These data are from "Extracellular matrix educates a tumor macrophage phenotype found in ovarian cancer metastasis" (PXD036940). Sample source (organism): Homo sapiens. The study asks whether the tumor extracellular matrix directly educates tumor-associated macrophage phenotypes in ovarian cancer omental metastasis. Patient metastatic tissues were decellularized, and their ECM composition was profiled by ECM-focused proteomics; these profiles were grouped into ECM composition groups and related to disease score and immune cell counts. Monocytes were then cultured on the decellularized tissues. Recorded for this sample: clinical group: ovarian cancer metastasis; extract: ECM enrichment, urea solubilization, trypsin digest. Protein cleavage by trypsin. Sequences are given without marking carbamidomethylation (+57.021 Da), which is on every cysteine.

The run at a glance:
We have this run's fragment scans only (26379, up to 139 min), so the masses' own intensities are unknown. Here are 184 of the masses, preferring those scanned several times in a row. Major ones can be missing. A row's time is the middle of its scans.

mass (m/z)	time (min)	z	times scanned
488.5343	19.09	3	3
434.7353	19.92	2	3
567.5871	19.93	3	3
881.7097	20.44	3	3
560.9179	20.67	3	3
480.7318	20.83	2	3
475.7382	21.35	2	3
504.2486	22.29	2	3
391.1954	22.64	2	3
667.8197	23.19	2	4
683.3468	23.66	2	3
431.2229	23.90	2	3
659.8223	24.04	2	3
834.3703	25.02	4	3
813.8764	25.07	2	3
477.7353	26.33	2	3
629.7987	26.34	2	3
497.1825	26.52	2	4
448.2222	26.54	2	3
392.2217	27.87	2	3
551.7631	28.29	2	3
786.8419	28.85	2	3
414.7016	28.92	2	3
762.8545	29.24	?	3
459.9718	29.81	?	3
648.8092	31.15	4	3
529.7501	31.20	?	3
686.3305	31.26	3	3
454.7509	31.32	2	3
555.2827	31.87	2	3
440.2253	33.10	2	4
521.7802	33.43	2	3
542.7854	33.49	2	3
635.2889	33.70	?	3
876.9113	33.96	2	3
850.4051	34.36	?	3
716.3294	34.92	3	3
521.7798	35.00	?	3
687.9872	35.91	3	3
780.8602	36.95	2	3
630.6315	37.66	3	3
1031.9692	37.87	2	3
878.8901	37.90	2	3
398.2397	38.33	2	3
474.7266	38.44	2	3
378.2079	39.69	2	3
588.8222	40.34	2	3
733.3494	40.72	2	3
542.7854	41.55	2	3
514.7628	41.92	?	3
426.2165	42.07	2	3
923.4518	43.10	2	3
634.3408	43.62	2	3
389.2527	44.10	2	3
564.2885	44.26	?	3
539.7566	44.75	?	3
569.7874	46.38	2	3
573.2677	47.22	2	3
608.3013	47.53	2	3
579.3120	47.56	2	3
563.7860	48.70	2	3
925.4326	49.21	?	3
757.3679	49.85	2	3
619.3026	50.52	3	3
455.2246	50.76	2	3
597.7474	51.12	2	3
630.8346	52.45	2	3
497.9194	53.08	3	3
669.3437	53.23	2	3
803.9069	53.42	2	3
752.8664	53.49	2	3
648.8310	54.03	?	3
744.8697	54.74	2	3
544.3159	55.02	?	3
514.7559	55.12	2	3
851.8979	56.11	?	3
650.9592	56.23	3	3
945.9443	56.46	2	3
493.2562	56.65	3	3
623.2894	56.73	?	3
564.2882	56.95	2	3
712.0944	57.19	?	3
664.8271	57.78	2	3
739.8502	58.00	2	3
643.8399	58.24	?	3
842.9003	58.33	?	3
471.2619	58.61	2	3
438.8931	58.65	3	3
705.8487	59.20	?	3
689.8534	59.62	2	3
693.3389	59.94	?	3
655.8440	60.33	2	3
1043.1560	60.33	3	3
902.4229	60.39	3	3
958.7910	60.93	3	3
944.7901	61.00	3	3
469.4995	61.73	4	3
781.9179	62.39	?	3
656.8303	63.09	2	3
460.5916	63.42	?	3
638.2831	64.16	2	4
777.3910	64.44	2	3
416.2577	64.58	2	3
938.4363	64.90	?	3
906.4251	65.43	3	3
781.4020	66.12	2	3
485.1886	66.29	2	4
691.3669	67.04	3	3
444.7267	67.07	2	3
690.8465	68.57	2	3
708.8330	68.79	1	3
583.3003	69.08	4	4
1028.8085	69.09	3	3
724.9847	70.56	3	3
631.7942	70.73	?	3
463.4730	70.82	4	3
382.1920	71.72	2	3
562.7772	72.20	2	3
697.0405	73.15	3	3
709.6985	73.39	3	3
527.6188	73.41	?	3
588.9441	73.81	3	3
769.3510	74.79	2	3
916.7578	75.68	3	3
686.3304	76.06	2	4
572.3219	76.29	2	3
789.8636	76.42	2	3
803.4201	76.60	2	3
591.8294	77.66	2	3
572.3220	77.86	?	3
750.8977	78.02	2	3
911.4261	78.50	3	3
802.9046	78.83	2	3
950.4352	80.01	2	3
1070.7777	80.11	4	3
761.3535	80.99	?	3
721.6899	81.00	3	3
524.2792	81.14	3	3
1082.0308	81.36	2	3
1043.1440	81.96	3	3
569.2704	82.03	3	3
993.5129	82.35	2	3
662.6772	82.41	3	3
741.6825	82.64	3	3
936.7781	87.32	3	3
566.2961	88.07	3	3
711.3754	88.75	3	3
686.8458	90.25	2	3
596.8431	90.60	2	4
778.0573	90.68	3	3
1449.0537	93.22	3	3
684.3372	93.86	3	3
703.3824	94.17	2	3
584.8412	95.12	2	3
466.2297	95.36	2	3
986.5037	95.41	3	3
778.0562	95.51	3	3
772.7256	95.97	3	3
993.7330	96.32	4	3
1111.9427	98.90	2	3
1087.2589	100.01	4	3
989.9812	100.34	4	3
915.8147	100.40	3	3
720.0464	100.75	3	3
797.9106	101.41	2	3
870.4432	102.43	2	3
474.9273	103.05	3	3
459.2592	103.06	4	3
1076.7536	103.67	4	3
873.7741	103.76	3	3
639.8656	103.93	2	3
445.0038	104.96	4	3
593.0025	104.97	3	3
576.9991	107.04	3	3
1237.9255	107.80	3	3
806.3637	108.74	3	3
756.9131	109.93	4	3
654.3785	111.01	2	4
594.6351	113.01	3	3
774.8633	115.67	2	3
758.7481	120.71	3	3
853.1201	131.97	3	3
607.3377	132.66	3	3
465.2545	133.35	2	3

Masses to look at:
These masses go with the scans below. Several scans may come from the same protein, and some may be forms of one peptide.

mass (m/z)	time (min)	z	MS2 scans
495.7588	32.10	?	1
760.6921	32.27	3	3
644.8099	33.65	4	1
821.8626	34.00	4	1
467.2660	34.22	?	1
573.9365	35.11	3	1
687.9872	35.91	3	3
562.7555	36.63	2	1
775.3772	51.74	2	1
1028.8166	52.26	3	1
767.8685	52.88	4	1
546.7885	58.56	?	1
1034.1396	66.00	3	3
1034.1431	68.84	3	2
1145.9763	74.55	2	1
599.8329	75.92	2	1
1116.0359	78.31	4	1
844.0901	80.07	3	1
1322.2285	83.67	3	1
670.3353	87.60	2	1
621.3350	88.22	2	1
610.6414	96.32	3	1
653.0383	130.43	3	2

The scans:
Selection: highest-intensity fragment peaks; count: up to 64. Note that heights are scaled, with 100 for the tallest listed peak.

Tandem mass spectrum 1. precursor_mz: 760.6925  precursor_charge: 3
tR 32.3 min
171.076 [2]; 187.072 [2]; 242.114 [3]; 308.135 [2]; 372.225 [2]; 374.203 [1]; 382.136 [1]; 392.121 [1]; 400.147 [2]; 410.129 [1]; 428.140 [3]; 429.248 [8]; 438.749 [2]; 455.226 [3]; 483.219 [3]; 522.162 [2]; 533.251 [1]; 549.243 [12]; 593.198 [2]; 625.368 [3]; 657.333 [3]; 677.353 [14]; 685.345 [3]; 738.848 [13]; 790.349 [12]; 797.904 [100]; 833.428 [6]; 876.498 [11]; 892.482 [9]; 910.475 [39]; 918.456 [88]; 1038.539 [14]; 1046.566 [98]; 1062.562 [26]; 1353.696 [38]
Rank 1: GENGSP[+15.9949]GAP[+15.9949]GAP[+15.9949]GHP[+15.9949]GPPGPVGPAGK
Confidence: 35%
Alternative assignments: another sequence or form - 65%
Protein: Collagen alpha-1(III) chain (COL3A1, P02461), if the peptide is right
Ions assigned: int P[+15.9949]G 171.076; b2 187.072; int P[+15.9949]GA 242.114; int P[+15.9949]GH 308.135; y4 372.225; b5-NH3 428.140; y5 429.248; y10²⁺ 438.749; int P[+15.9949]GAP[+15.9949]GA 483.219; int P[+15.9949]GAP[+15.9949]GH 549.243; y7 625.368; y15²⁺ 677.353; y18²⁺ 797.904; y19²⁺ 833.428; y10 876.498; y21²⁺ 918.456; y12 1046.566; y15 1353.696

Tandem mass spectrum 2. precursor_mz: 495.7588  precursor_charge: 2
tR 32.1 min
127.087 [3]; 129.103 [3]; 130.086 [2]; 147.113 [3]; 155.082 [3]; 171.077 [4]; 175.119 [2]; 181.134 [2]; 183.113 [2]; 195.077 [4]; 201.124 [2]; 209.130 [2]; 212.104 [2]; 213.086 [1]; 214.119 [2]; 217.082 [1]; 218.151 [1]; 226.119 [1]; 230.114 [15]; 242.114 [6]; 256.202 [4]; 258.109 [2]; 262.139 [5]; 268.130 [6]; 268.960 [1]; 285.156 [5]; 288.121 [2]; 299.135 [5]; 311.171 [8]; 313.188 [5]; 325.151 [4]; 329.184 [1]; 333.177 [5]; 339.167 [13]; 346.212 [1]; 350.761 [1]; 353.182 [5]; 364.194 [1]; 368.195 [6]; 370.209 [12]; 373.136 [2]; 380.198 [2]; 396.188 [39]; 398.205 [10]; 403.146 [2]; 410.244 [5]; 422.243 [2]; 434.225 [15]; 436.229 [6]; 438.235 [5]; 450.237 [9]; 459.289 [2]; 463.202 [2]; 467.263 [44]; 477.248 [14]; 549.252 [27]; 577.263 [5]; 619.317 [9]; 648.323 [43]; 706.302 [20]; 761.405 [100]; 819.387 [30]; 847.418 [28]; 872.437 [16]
Rank 1: TQLVDTADK
Confidence: 99%
Protein: Spectrin beta chain, erythrocytic (SPTB, P11277)
Ions assigned: y1-H2O 129.103; y1-NH3 130.086; y1 147.113; b2-H2O 212.104; b2-NH3 213.086; int DT 217.082; b2 230.114; y2 262.139; int DTA 288.121; y3 333.177; int DTAD 403.146; y4 434.225; y8-H2O²⁺ 436.229; y5 549.252; y6 648.323; y7 761.405; y8-NH3 872.437

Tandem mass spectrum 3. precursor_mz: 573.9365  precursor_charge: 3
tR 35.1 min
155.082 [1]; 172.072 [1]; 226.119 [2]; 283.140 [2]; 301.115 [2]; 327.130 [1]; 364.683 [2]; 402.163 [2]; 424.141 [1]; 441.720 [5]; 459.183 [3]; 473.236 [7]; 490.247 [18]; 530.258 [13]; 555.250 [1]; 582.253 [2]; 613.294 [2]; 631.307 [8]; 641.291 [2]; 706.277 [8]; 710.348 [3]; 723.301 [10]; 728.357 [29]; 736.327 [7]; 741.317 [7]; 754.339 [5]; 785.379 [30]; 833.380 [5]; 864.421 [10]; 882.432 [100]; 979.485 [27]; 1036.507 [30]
Rank 1: NGETGPQGPPGPTGPGGDK
Confidence: 99%
Protein: Collagen alpha-1(III) chain (COL3A1, P02461)
Ions assigned: int GP 155.082; b2 172.072; int PQ 226.119; int GPQ 283.140; b3 301.115; int PGGD 327.130; y8²⁺ 364.683; b4 402.163; y10²⁺ 441.720; b5 459.183; y5 473.236; y11²⁺ 490.247; y6 530.258; y7-H2O 613.294; y7 631.307; y16²⁺ 710.348; b8-H2O 723.301; y8 728.357; b8 741.317; y9 785.379; y10-H2O 864.421; y10 882.432; y11 979.485; y12 1036.507

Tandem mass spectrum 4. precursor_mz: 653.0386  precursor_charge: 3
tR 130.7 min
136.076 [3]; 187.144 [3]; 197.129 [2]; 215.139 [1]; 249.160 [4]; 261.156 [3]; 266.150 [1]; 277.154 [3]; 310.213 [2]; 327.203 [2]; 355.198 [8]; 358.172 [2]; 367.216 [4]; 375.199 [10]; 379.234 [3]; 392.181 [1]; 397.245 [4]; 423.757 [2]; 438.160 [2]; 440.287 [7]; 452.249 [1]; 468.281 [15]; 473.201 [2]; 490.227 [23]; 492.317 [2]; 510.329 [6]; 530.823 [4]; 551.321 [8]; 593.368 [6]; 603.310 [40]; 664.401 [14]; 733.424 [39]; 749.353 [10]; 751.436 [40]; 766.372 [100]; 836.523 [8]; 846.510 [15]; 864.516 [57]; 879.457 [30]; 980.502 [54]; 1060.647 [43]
Rank 1: LPSGLPVSLLTLYLDNNK
Confidence: 99%
Protein: Lumican (LUM, P51884)
Ions assigned: Y immonium 136.076; int LT-CO 187.144; int PV 197.129; int LT 215.139; int LY-CO 249.160; y2 261.156; int LY 277.154; int LPV 310.213; a4 327.203; b4 355.198; y3-NH3 358.172; y3 375.199; int YLD 392.181; int LPVS 397.245; a5 440.287; int PSGLP 452.249; b5 468.281; y4-NH3 473.201; y4 490.227; int PVSLL 510.329; int PSGLPV 551.321; y5 603.310; b7 664.401; b8-H2O 733.424; y6-NH3 749.353; b8 751.436; y6 766.372; a9 836.523; b9-H2O 846.510; b9 864.516; y7 879.457; y8 980.502; b11-H2O 1060.647

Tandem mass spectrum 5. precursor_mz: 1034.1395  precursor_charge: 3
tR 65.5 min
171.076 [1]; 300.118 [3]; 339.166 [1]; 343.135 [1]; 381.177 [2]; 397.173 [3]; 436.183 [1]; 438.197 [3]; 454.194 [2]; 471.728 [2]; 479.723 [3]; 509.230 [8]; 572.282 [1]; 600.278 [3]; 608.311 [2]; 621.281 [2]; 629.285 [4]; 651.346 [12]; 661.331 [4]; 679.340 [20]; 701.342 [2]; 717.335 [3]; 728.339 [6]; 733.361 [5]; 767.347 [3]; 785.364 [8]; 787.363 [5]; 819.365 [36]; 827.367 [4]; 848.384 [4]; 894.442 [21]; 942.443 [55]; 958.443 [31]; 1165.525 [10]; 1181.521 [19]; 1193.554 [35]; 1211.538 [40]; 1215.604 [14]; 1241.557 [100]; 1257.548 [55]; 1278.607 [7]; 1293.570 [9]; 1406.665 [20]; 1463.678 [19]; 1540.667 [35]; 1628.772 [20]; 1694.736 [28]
Rank 1: GLP[+15.9949]GPP[+15.9949]GAP[+15.9949]GPQGFQGPP[+15.9949]GEP[+15.9949]GEPGASGP[+15.9949]MGPR
Confidence: 15%
Alternative assignments: GLP[+15.9949]GP[+15.9949]PGAP[+15.9949]GPQGFQGPP[+15.9949]GEP[+15.9949]GEP[+15.9949]GASGPMGPR - 15%; another sequence or form - 70%
Localization is not certain.
Protein: Collagen alpha-1(I) chain (COL1A1, P02452), if the peptide is right
Ions assigned for the leading candidate: int P[+15.9949]G 171.076; int P[+15.9949]GE 300.118; int PP[+15.9949]GA 339.166; int P[+15.9949]GPP[+15.9949] 381.177; int PP[+15.9949]GE 397.173; int P[+15.9949]GPP[+15.9949]G 438.197; int P[+15.9949]GEPG 454.194; y10²⁺ 471.728; int P[+15.9949]GPQGF 600.278; b7 608.311; y13²⁺ 621.281; a8 651.346; b8-H2O 661.331; b8 679.340; y7 717.335; y17²⁺ 819.365; y10 942.443; y25²⁺ 1211.538; y13 1241.557; b14 1278.607; b15 1406.665; b16 1463.678; y16 1540.667; y18 1694.736

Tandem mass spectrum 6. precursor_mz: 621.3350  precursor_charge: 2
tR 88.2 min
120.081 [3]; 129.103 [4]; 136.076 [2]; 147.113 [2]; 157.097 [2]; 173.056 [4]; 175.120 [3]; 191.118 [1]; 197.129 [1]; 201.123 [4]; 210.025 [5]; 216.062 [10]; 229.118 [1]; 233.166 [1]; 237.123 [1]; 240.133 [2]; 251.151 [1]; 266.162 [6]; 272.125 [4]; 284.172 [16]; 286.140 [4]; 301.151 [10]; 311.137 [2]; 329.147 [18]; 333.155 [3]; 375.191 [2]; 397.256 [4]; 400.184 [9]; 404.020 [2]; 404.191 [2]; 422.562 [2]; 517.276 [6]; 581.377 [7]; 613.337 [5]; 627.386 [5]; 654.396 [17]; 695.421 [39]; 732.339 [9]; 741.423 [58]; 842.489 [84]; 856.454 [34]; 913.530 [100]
Rank 1: [+43.0058]-DGLAFNALIHK
Confidence: 80%
Alternative assignments: another sequence or form - 20%
Protein: Spectrin beta chain, erythrocytic (SPTB, P11277), if the peptide is right
Ions assigned: F immonium 120.081; y1-H2O 129.103; y1 147.113; b2 216.062; int IH 251.151; y2-H2O 266.162; y2 284.172; a3 301.151; b3-H2O 311.137; b3 329.147; int AFN 333.155; y3 397.256; b4 400.184; int AFNA 404.191; y5 581.377; y6 695.421; b7 732.339; y7 842.489; y8 913.530

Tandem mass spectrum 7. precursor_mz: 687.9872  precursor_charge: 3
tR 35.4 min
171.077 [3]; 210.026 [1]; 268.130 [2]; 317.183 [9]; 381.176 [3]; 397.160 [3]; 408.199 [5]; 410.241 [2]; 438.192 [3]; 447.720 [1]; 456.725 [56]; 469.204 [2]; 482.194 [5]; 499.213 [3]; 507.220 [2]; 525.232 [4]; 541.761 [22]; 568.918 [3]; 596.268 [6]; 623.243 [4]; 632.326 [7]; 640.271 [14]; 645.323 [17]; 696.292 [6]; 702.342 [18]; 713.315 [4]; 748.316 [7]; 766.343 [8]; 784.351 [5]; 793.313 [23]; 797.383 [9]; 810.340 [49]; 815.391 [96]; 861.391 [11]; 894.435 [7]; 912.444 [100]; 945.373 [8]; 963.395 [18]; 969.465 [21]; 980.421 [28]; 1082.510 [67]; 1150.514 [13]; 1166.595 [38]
Rank 1: GLP[+15.9949]GPP[+15.9949]GSNGNP[+15.9949]GPP[+15.9949]GPSGSP[+15.9949]GK
Confidence: 35%
Alternative assignments: another sequence or form - 65%
Protein: Collagen alpha-1(III) chain (COL3A1, P02461), if the peptide is right
Ions assigned: int P[+15.9949]G 171.077; int P[+15.9949]GP 268.130; y3 317.183; int P[+15.9949]GPP[+15.9949] 381.176; y9²⁺ 408.199; y10-H2O²⁺ 447.720; y10²⁺ 456.725; int PP[+15.9949]GSN 469.204; int P[+15.9949]GPSGS 499.213; int P[+15.9949]GPP[+15.9949]GS 525.232; y12²⁺ 541.761; y7 645.323; y8 702.342; y9-H2O 797.383; y9 815.391; y19²⁺ 861.391; y10-H2O 894.435; y10 912.444; y11 969.465; y12 1082.510; b13 1150.514

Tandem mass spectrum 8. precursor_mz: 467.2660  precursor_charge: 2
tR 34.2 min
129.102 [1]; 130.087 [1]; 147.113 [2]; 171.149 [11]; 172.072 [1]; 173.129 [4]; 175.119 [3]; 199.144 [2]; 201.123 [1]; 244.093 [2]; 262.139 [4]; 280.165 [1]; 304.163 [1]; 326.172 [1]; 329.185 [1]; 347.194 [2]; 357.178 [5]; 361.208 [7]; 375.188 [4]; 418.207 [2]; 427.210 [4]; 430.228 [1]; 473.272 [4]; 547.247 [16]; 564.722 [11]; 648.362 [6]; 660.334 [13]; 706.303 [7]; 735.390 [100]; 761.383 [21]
Rank 1: VVSSSIVDK
Confidence: 99%
Protein: 26S proteasome regulatory subunit 10B (PSMC6, P62333)
Ions assigned: y1-H2O 129.102; y1-NH3 130.087; y1 147.113; a2 171.149; int SI-CO 173.129; b2 199.144; int SI 201.123; y2 262.139; y3 361.208; int SSSI 375.188; y6 648.362; y7 735.390

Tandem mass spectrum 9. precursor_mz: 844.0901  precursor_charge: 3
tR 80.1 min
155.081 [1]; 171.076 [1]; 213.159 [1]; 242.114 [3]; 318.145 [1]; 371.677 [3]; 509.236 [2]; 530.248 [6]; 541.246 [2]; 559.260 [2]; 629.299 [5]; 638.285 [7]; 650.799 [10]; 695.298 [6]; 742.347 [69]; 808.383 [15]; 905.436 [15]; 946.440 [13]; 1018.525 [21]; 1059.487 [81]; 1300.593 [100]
Rank 1: IVPLP[+15.9949]GPP[+15.9949]GAEGLPGSP[+15.9949]GFP[+15.9949]GPQGDR
Confidence: 30%
Alternative assignments: another sequence or form - 70%
Protein: Collagen alpha-1(IV) chain (COL4A1, P02462), if the peptide is right
Ions assigned: int GP 155.081; int P[+15.9949]G 171.076; b2 213.159; int P[+15.9949]GA 242.114; int P[+15.9949]GF 318.145; y7²⁺ 371.677; int P[+15.9949]GPP[+15.9949]GA 509.236; y10²⁺ 530.248; y6 629.299; y13²⁺ 650.799; y7 742.347; y9 946.440; y10 1059.487; y13 1300.593

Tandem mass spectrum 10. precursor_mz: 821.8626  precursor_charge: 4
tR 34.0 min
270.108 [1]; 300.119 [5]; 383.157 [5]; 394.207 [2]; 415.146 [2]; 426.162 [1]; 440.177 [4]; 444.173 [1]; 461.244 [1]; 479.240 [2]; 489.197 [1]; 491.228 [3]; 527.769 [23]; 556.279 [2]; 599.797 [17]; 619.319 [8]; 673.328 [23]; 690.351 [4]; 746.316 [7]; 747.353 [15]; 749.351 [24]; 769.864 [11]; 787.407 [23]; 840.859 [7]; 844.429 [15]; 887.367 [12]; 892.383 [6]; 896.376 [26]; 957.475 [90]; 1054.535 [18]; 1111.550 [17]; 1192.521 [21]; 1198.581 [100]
Rank 1: GPAGPP[+15.9949]GGP[+15.9949]GDKGDP[+15.9949]GEDGQP[+15.9949]GPDGPP[+15.9949]GPAGTTGQR
Confidence: 25%
Alternative assignments: another sequence or form - 75%
Protein: Collagen alpha-2(V) chain (COL5A2, P05997), if the peptide is right
Ions assigned: int GPD 270.108; int P[+15.9949]GE 300.119; int P[+15.9949]GPD 383.157; y8²⁺ 394.207; int DP[+15.9949]GE 415.146; int P[+15.9949]GPDG 440.177; y4 461.244; y10²⁺ 479.240; y11²⁺ 527.769; y12²⁺ 556.279; y6 619.319; y7-NH3 673.328; y7 690.351; b17²⁺ 746.316; y16²⁺ 747.353; y8 787.407; y9 844.429; b20-H2O²⁺ 887.367; b11 892.383; b20²⁺ 896.376; y10 957.475; y11 1054.535; y12 1111.550; b14 1192.521

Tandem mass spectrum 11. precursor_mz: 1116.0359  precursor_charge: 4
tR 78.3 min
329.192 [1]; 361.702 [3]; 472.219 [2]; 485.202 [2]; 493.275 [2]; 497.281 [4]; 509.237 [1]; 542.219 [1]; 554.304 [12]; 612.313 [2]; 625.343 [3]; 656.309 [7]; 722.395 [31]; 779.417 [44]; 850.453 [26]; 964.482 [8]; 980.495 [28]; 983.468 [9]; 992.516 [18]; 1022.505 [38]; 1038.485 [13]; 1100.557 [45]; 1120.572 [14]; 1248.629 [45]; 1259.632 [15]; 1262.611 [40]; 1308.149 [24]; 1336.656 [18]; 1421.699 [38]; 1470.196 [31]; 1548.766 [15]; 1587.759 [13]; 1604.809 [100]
Rank 1: VRSSQATYEIQFGHLQRPTHYN[+0.9840]TSWDWARFEVWAHR
Confidence: 35%
Alternative assignments: VRSSQATYEIQFGHLQ[+0.9840]RPTHYNTSWDWARFEVWAHR - 10%; VRSSQATYEIQ[+0.9840]FGHLQRPTHYNTSWDWARFEVWAHR - 5%; VRSSQATYEIQFGHLQRPTHYNTSWDWARFEVWAHR at M+1 - 5%; another sequence or form - 45%
The 1 Da shift has two readings: isotope or deamidation.
Protein: Alpha-mannosidase 2C1 (MAN2C1, Q9NTJ4), if the peptide is right
Ions assigned for the leading candidate: b6-NH3 612.313; b17-H2O²⁺ 992.516; b9 1022.505; y8 1100.557; b22²⁺ 1308.149; b14-NH3 1587.759; b14 1604.809

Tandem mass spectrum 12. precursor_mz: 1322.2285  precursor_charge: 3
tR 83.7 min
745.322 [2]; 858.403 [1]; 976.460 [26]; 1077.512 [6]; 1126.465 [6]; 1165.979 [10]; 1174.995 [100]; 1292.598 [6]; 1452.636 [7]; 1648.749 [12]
Rank 1: IECQDVLDCADPVTPPGECCPVCSQTPGGGNTNFGR
Confidence: 90%
Protein: Collagen alpha-2(V) chain (COL5A2, P05997)
Ions assigned: b6 745.322; b7 858.403; y10 976.460; y11 1077.512; y21²⁺ 1126.465; y22-H2O²⁺ 1165.979; y22²⁺ 1174.995; y13 1292.598; y14 1452.636; y16 1648.749

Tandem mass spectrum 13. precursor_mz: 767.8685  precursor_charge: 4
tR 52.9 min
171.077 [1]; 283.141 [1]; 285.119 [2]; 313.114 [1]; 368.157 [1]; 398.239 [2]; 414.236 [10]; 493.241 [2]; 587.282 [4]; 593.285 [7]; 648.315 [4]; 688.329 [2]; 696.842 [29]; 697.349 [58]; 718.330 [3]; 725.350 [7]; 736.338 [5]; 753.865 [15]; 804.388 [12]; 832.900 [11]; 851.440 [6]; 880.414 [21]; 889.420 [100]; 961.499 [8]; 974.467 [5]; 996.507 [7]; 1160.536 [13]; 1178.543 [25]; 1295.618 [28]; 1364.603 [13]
Rank 1: GDTGPP[+15.9949]GPQGLQGLP[+15.9949]GTGGPP[+15.9949]GENGKPGEP[+15.9949]GPK
Confidence: 20%
Alternative assignments: GDTGPP[+15.9949]GPQGLQGLP[+15.9949]GTGGPP[+15.9949]GENGKP[+15.9949]GEPGPK - 15%; another sequence or form - 65%
Localization is not certain.
Protein: Collagen alpha-1(III) chain (COL3A1, P02461), if the peptide is right
Ions assigned for the leading candidate: int P[+15.9949]G 171.077; int GPQ 283.141; b4-H2O 313.114; y4 414.236; int PP[+15.9949]GPQ 493.241; y19³⁺ 593.285; y13²⁺ 648.315; y14-NH3²⁺ 688.329; y14²⁺ 696.842; y7 697.349; y15²⁺ 725.350; y16²⁺ 753.865; y17²⁺ 804.388; y18²⁺ 832.900; y19-H2O²⁺ 880.414; y19²⁺ 889.420; y21²⁺ 974.467; y10 996.507; b13-H2O 1160.536; b13 1178.543; y13 1295.618

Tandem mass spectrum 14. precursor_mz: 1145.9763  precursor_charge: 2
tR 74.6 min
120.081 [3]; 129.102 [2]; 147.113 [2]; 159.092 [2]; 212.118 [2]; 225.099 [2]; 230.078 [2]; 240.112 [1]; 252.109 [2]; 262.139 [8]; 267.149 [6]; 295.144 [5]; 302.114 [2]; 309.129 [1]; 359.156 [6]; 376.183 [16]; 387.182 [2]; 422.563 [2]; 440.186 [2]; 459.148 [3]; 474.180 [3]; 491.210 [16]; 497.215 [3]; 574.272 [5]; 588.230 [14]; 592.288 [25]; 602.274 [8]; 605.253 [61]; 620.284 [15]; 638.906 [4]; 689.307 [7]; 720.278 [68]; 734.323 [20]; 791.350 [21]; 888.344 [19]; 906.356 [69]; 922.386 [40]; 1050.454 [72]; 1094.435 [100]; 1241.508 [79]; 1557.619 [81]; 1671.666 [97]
Rank 1: FFTSHNGMQFSTWDNDNDK
Confidence: 99%
Protein: Fibrinogen gamma chain (FGG, P02679)
Ions assigned: F immonium 120.081; y1-H2O 129.102; y1 147.113; W immonium 159.092; int SH 225.099; int DN 230.078; int HN 252.109; y2 262.139; a2 267.149; b2 295.144; int WD 302.114; int HNG 309.129; y3-NH3 359.156; y3 376.183; int TSHN 440.186; int DNDN 459.148; y4-NH3 474.180; y4 491.210; y5-NH3 588.230; a5 592.288; b5-H2O 602.274; y5 605.253; b5 620.284; y6 720.278; b6 734.323; b7 791.350; y7-H2O 888.344; y7 906.356; b8 922.386; b9 1050.454; y9 1094.435; y10 1241.508; y13 1557.619; y14 1671.666

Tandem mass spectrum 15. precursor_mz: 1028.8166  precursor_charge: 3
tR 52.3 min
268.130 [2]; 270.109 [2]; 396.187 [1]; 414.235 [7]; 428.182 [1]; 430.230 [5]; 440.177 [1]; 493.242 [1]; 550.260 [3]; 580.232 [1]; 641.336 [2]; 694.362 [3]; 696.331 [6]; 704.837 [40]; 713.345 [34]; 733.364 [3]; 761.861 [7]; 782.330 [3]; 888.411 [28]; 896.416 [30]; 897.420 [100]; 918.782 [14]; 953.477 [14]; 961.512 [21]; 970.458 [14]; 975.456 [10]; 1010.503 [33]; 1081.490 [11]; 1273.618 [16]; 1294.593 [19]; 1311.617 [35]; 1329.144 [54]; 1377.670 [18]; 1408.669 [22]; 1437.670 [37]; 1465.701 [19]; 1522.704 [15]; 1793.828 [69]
Rank 1: GDTGPP[+15.9949]GPQGLQGLP[+15.9949]GTGGPP[+15.9949]GENGKP[+15.9949]GEP[+15.9949]GPK
Confidence: 35%
Alternative assignments: another sequence or form - 65%
Protein: Collagen alpha-1(III) chain (COL3A1, P02461), if the peptide is right
Ions assigned: int GPP[+15.9949] 268.130; int P[+15.9949]GPQ 396.187; y4 414.235; b5 428.182; int PP[+15.9949]GPQ 493.242; int PP[+15.9949]GPQG 550.260; b7-H2O 580.232; y14²⁺ 704.837; y7 713.345; y16²⁺ 761.861; y19-H2O²⁺ 888.411; y19²⁺ 897.420; b11-H2O 975.456; b14-H2O 1273.618; y13-NH3 1294.593; y13 1311.617; y28²⁺ 1329.144; y29²⁺ 1377.670; y14 1408.669; y15 1465.701; y16 1522.704; y19 1793.828

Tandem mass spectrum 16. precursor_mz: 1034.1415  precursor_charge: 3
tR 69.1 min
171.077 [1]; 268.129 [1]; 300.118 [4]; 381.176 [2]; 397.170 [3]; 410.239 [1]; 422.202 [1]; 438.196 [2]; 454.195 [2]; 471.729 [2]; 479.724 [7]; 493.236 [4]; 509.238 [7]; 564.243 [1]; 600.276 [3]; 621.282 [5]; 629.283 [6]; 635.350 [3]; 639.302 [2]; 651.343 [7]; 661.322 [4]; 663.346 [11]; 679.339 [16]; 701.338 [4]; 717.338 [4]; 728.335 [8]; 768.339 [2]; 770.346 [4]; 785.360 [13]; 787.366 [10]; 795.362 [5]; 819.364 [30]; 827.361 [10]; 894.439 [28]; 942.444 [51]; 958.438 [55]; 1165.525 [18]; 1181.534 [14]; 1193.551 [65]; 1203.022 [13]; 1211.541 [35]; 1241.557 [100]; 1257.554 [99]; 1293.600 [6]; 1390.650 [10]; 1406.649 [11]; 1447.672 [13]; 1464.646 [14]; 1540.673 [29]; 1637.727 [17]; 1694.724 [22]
Rank 1: GLP[+15.9949]GPP[+15.9949]GAP[+15.9949]GPQGFQGPP[+15.9949]GEPGEP[+15.9949]GASGPM[+15.9949]GPR
Confidence: 30%
Alternative assignments: another sequence or form - 70%
Protein: Collagen alpha-1(I) chain (COL1A1, P02452), if the peptide is right
Ions assigned: int P[+15.9949]G 171.077; int P[+15.9949]GP 268.129; int P[+15.9949]GE 300.118; int P[+15.9949]GPP[+15.9949] 381.176; int PP[+15.9949]GE 397.170; int P[+15.9949]GPP[+15.9949]G 438.196; int P[+15.9949]GEPG 454.195; y10²⁺ 479.724; int P[+15.9949]GPP[+15.9949]GA 509.238; y12-NH3²⁺ 564.243; int P[+15.9949]GPQGF 600.276; y13²⁺ 621.282; a8 651.343; b8-H2O 661.322; b8 679.339; y7 717.338; y17-CH4SO²⁺ 787.366; y17²⁺ 819.364; y10-CH4SO 894.439; y10 958.438; y25-NH3²⁺ 1203.022; y25²⁺ 1211.541; y13 1241.557; b15 1406.649; y16 1540.673; y17 1637.727; y18 1694.724

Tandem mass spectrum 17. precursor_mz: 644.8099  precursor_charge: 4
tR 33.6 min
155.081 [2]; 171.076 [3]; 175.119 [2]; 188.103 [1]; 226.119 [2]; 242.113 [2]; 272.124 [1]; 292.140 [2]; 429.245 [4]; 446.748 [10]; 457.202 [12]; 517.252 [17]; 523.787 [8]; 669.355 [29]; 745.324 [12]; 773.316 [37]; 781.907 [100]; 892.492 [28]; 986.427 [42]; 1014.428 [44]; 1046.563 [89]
Rank 1: GDRGENGSP[+15.9949]GAPGAPGHPGPP[+15.9949]GPVGPAGK
Confidence: 35%
Alternative assignments: another sequence or form - 65%
Protein: Collagen alpha-1(III) chain (COL3A1, P02461), if the peptide is right
Ions assigned: int PG 155.081; int P[+15.9949]G 171.076; int GAP 226.119; int P[+15.9949]GA 242.113; int PGH 292.140; y5 429.245; y10²⁺ 446.748; int PGAPGH 517.252; y12²⁺ 523.787; y15²⁺ 669.355; a8 745.324; b8 773.316; y18²⁺ 781.907; y10 892.492; a11 986.427; b11 1014.428; y12 1046.563

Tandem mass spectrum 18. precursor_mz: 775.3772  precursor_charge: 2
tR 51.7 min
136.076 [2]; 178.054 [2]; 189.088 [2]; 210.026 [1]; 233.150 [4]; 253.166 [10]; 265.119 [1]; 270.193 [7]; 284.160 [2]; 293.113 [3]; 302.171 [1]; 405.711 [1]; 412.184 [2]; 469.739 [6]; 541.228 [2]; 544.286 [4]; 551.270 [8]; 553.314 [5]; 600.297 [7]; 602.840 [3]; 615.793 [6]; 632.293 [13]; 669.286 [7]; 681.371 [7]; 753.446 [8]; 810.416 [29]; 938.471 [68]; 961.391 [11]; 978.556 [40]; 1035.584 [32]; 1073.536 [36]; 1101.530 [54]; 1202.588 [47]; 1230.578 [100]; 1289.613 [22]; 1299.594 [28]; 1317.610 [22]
Rank 1: IRPGEQEQYESTI
Confidence: 99%
Protein: Protein 4.1 (EPB41, P11171)
Ions assigned: Y immonium 136.076; int ST 189.088; y2 233.150; b2-NH3 253.166; int YE-CO 265.119; b2 270.193; int YE 293.113; y3-H2O 302.171; b7²⁺ 405.711; int PGEQ 412.184; b8²⁺ 469.739; int PGEQE 541.228; b9²⁺ 551.270; b5 553.314; b10²⁺ 615.793; int PGEQEQ 669.286; b6 681.371; b7 810.416; b8 938.471; a9 1073.536; b9 1101.530; a10 1202.588; b10 1230.578; a11 1289.613; b11-H2O 1299.594; b11 1317.610

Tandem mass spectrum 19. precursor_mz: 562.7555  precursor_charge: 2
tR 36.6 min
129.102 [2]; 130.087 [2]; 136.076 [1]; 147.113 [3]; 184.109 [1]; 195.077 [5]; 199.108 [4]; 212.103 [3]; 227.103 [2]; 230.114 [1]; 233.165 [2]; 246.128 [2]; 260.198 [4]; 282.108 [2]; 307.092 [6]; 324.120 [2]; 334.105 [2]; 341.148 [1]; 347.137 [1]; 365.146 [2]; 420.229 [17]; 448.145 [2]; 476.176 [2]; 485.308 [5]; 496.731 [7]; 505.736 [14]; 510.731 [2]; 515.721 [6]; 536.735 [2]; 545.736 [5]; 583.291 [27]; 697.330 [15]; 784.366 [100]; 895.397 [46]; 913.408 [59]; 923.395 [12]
Rank 1: NPESNYCLK
Confidence: 99%
Protein: All-trans-retinol dehydrogenase [NAD(+)] ADH1B (ADH1B, P00325) (or a close relative)
Ions assigned: y1-H2O 129.102; y1-NH3 130.087; Y immonium 136.076; y1 147.113; a2 184.109; b2-NH3 195.077; int PE-CO 199.108; b2 212.103; int PE 227.103; y2 260.198; b3-NH3 324.120; b3 341.148; int SNY-H2O 347.137; int SNY 365.146; y3 420.229; y8-H2O²⁺ 496.731; y8²⁺ 505.736; y4 583.291; y5 697.330; y6 784.366; y7-H2O 895.397; y7 913.408

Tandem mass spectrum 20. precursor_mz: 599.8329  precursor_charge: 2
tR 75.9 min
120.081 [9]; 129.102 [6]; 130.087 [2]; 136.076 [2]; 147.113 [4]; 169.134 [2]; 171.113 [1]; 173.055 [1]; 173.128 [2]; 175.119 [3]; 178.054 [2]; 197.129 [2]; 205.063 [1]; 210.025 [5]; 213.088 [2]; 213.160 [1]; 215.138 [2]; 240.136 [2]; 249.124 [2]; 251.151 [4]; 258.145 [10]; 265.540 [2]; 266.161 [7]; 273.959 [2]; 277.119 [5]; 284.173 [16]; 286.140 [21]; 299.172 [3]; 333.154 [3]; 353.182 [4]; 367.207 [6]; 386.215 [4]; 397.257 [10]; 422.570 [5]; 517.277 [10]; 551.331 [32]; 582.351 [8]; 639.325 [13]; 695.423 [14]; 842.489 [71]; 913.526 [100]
Rank 1: DGLAFNALIHK
Confidence: 99%
Protein: Spectrin beta chain, erythrocytic (SPTB, P11277)
Ions assigned: F immonium 120.081; y1-H2O 129.102; y1-NH3 130.087; y1 147.113; int GL 171.113; b2 173.055; int IH 251.151; a3 258.145; y2-H2O 266.161; y2 284.173; b3 286.140; int NAL 299.172; int AFN 333.154; y3 397.257; y6 695.423; y7 842.489; y8 913.526

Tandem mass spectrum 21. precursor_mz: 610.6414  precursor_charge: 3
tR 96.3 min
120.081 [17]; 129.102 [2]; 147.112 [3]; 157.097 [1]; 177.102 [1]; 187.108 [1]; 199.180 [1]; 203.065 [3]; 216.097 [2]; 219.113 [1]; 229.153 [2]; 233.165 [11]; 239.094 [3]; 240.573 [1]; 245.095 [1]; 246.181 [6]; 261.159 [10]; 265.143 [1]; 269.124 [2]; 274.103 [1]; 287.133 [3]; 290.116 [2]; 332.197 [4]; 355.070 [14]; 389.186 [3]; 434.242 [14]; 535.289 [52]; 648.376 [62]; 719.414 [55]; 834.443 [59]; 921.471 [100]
Rank 1: IFASQASGFSDALTGMVK
Confidence: 99%
Protein: Collagen alpha-1(XIV) chain (COL14A1, Q05707)
Ions assigned: F immonium 120.081; y1-H2O 129.102; y1 147.112; int SD 203.065; int SQ 216.097; int FA 219.113; y2-NH3 229.153; a2 233.165; y2 246.181; b2 261.159; int ASQ-H2O 269.124; int SDA 274.103; int ASQ 287.133; int TGM 290.116; b3 332.197; int TGMV 389.186; y4 434.242; y5 535.289; y6 648.376; y7 719.414; y8 834.443; y9 921.471

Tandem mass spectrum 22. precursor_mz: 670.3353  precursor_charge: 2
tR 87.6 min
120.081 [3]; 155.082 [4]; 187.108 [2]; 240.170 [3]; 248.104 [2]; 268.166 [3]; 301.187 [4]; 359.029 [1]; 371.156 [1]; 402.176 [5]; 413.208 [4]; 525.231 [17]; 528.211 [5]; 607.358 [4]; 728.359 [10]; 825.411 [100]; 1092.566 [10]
Rank 1: [+43.0058]-GFPGLPGPSGEPGK
Confidence: 40%
Alternative assignments: another sequence or form - 60%
Protein: Collagen alpha-1(I) chain (COL1A1, P02452) (or a close relative), if the peptide is right
Ions assigned: F immonium 120.081; int PG 155.082; y2-NH3 187.108; b2 248.104; int PGL 268.166; y3 301.187; int PSGE 371.156; b4 402.176; y9²⁺ 413.208; int PGPSGE 525.231; y8 728.359; y9 825.411; y12 1092.566

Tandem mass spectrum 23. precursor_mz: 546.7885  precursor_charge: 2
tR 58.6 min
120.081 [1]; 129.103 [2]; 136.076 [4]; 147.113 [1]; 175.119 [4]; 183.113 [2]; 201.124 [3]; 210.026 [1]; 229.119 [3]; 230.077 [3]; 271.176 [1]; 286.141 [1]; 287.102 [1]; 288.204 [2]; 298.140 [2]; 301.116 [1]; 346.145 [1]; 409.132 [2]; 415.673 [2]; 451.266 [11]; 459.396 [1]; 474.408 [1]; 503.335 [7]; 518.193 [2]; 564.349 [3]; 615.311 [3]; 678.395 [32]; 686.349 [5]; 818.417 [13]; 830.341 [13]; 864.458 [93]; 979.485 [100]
Rank 1: LDGENIYIR
Confidence: 99%
Protein: Protein 4.1 (EPB41, P11171)
Ions assigned: Y immonium 136.076; y1 175.119; a2 201.124; b2 229.119; y2-NH3 271.176; b3 286.141; y2 288.204; int GEN 301.116; y3 451.266; y4 564.349; y5 678.395; y7 864.458; y8 979.485

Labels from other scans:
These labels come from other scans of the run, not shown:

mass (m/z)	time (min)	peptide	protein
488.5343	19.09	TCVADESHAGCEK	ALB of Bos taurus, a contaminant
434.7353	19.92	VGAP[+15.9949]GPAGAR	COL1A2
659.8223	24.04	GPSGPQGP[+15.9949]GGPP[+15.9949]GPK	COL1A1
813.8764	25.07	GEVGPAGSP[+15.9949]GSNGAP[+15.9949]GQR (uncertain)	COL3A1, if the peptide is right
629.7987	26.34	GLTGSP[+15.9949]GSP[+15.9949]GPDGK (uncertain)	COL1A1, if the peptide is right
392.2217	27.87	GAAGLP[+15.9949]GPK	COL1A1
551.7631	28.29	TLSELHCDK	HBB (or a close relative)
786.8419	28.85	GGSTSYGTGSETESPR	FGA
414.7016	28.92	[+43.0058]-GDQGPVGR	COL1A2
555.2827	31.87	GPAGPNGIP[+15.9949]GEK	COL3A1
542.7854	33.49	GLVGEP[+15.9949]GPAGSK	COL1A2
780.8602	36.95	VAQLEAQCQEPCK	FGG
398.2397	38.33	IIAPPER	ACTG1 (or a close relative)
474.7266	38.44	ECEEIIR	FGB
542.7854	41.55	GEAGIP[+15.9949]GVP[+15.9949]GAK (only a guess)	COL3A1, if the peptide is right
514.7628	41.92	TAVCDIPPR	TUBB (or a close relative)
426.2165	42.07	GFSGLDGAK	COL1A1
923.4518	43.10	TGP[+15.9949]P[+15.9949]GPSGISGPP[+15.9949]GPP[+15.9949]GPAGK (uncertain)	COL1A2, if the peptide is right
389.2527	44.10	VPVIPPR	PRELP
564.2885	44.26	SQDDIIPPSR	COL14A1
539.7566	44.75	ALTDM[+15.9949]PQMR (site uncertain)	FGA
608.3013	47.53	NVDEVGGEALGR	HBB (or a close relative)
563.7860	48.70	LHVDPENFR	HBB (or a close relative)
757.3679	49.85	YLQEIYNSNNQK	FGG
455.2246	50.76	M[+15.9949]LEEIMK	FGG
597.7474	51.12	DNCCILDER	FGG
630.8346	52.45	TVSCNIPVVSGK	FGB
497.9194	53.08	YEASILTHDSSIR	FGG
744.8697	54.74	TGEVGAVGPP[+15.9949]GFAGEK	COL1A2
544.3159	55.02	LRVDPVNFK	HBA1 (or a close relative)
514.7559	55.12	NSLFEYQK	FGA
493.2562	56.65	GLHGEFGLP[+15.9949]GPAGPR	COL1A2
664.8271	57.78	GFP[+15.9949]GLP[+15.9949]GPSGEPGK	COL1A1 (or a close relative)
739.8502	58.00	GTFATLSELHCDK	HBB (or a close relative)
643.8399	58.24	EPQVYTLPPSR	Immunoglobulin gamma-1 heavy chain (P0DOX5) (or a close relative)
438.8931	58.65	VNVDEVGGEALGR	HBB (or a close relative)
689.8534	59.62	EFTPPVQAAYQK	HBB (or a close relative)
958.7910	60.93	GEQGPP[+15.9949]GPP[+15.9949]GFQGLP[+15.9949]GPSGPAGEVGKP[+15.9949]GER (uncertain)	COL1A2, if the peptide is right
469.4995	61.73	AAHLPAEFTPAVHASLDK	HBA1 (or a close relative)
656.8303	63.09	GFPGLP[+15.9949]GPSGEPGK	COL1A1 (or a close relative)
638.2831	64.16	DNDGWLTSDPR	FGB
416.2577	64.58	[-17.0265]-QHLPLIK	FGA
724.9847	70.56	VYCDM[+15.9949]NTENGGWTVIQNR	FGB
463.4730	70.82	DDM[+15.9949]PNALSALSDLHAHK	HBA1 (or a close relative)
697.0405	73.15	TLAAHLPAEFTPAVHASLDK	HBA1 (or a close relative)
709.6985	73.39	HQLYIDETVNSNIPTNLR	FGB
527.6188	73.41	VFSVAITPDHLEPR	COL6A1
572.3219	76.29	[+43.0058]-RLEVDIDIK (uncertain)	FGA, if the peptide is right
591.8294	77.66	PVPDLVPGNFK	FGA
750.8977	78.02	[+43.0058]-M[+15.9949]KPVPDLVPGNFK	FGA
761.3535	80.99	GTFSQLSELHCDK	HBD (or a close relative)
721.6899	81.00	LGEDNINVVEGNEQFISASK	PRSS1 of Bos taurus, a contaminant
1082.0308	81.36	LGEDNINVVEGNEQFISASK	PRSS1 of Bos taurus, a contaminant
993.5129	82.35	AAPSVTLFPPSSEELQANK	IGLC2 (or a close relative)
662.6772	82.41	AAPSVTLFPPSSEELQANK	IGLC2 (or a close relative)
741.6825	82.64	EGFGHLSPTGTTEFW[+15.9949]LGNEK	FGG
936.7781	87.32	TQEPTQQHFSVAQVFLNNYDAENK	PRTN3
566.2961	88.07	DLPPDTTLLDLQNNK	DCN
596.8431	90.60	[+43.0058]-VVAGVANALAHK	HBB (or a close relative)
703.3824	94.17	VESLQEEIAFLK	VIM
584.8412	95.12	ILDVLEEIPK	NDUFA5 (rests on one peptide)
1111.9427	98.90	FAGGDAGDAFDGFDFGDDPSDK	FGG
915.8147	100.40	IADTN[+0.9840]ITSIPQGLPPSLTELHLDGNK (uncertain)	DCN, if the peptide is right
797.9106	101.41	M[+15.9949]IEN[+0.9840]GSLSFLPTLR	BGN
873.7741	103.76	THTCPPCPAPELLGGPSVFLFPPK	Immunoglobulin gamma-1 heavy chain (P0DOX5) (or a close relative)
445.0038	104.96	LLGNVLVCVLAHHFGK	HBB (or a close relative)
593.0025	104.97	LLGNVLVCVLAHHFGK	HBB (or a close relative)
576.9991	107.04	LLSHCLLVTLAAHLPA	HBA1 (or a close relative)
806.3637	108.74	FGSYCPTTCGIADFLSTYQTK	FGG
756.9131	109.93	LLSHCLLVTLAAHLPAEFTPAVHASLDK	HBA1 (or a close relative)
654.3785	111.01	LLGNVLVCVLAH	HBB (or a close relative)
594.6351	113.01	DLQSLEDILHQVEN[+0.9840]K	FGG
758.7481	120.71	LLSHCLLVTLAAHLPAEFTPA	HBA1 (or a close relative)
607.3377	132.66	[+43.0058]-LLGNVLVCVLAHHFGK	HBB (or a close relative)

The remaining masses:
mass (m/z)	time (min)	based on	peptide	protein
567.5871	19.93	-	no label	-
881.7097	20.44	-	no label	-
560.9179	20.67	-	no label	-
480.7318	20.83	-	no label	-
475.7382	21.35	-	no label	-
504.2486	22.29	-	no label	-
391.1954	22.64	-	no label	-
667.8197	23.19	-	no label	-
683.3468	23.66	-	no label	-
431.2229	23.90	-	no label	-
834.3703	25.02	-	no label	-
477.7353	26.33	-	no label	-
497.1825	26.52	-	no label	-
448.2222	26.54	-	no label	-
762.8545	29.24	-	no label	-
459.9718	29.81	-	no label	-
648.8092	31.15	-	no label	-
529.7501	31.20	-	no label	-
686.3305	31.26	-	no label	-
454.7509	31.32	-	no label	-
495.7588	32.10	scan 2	TQLVDTADK	SPTB
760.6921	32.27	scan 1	GENGSP[+15.9949]GAP[+15.9949]GAP[+15.9949]GHP[+15.9949]GPPGPVGPAGK (only a guess)	COL3A1, if the peptide is right
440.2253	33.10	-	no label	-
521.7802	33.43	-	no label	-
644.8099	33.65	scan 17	GDRGENGSP[+15.9949]GAPGAPGHPGPP[+15.9949]GPVGPAGK (only a guess)	COL3A1, if the peptide is right
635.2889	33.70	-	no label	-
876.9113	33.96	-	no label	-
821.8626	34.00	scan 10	GPAGPP[+15.9949]GGP[+15.9949]GDKGDP[+15.9949]GEDGQP[+15.9949]GPDGPP[+15.9949]GPAGTTGQR (only a guess)	COL5A2, if the peptide is right
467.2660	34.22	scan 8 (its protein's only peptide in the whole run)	VVSSSIVDK	PSMC6 (rests on one peptide)
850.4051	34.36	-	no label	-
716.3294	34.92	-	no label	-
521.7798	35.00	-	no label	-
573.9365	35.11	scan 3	NGETGPQGPPGPTGPGGDK	COL3A1
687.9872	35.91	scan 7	GLP[+15.9949]GPP[+15.9949]GSNGNP[+15.9949]GPP[+15.9949]GPSGSP[+15.9949]GK (only a guess)	COL3A1, if the peptide is right
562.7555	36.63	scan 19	NPESNYCLK	ADH1B (or a close relative)
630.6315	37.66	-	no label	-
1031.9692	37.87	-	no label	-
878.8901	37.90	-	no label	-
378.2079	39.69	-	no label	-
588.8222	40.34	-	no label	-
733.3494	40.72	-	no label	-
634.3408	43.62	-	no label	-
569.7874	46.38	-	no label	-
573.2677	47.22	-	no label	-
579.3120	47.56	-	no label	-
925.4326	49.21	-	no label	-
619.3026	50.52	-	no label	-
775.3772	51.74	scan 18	IRPGEQEQYESTI	EPB41
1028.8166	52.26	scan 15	GDTGPP[+15.9949]GPQGLQGLP[+15.9949]GTGGPP[+15.9949]GENGKP[+15.9949]GEP[+15.9949]GPK (only a guess)	COL3A1, if the peptide is right
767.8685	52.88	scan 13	GDTGPP[+15.9949]GPQGLQGLP[+15.9949]GTGGPP[+15.9949]GENGKPGEP[+15.9949]GPK (only a guess)	COL3A1, if the peptide is right
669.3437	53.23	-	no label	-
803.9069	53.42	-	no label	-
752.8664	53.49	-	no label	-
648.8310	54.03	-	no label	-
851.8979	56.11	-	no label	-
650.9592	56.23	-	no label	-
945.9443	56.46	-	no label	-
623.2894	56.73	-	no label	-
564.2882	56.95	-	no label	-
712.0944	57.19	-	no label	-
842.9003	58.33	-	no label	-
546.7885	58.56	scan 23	LDGENIYIR	EPB41
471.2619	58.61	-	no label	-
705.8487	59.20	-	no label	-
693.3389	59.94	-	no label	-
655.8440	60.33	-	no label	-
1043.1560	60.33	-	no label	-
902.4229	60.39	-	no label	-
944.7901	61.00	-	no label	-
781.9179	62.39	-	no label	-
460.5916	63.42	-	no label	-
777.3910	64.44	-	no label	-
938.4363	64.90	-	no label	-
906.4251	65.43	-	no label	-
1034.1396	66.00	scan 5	GLP[+15.9949]GPP[+15.9949]GAP[+15.9949]GPQGFQGPP[+15.9949]GEP[+15.9949]GEPGASGP[+15.9949]MGPR (only a guess)	COL1A1, if the peptide is right
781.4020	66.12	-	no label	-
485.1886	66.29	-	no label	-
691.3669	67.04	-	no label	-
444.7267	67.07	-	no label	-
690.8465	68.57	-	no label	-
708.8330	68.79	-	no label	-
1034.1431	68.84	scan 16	GLP[+15.9949]GPP[+15.9949]GAP[+15.9949]GPQGFQGPP[+15.9949]GEPGEP[+15.9949]GASGPM[+15.9949]GPR (only a guess)	COL1A1, if the peptide is right
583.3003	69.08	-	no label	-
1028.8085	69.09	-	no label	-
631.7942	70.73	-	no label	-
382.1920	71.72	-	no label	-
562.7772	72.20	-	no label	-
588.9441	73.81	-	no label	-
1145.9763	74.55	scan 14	FFTSHNGMQFSTWDNDNDK	FGG
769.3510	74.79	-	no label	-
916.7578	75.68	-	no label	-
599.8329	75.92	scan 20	DGLAFNALIHK	SPTB
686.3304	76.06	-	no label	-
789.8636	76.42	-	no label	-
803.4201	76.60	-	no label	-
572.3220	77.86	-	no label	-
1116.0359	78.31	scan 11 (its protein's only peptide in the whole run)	VRSSQATYEIQFGHLQRPTHYN[+0.9840]TSWDWARFEVWAHR (only a guess)	MAN2C1, if the peptide is right (rests on one peptide)
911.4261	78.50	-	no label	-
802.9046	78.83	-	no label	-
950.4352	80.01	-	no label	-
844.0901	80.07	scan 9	IVPLP[+15.9949]GPP[+15.9949]GAEGLPGSP[+15.9949]GFP[+15.9949]GPQGDR (only a guess)	COL4A1, if the peptide is right
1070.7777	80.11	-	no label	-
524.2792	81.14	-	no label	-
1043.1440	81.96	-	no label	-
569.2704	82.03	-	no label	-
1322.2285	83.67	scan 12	IECQDVLDCADPVTPPGECCPVCSQTPGGGNTNFGR	COL5A2
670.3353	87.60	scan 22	[+43.0058]-GFPGLPGPSGEPGK (only a guess)	COL1A1 (or a close relative), if the peptide is right
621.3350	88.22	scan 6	[+43.0058]-DGLAFNALIHK (uncertain)	SPTB, if the peptide is right
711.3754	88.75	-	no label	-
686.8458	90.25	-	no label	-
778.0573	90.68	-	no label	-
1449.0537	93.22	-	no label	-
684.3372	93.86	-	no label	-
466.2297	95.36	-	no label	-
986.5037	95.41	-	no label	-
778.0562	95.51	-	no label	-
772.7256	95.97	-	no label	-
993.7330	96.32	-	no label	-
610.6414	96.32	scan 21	IFASQASGFSDALTGMVK	COL14A1
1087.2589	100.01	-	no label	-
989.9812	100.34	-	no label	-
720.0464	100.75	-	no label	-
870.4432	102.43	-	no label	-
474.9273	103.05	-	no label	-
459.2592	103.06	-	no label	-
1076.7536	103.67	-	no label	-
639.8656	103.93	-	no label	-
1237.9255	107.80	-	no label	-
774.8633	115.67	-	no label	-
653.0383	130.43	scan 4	LPSGLPVSLLTLYLDNNK	LUM
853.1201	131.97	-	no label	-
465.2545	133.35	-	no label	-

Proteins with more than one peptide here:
- Scans 2 and 20: 2 peptides of Spectrin beta chain, erythrocytic (SPTB, P11277). These scans cover residues 204-214 and 1897-1905 of its 2137 residues. Scan 6 may belong here too.
- Scans 18 and 23: 2 peptides of Protein 4.1 (EPB41, P11171). These scans cover residues 451-463 and 654-662 of its 864 residues.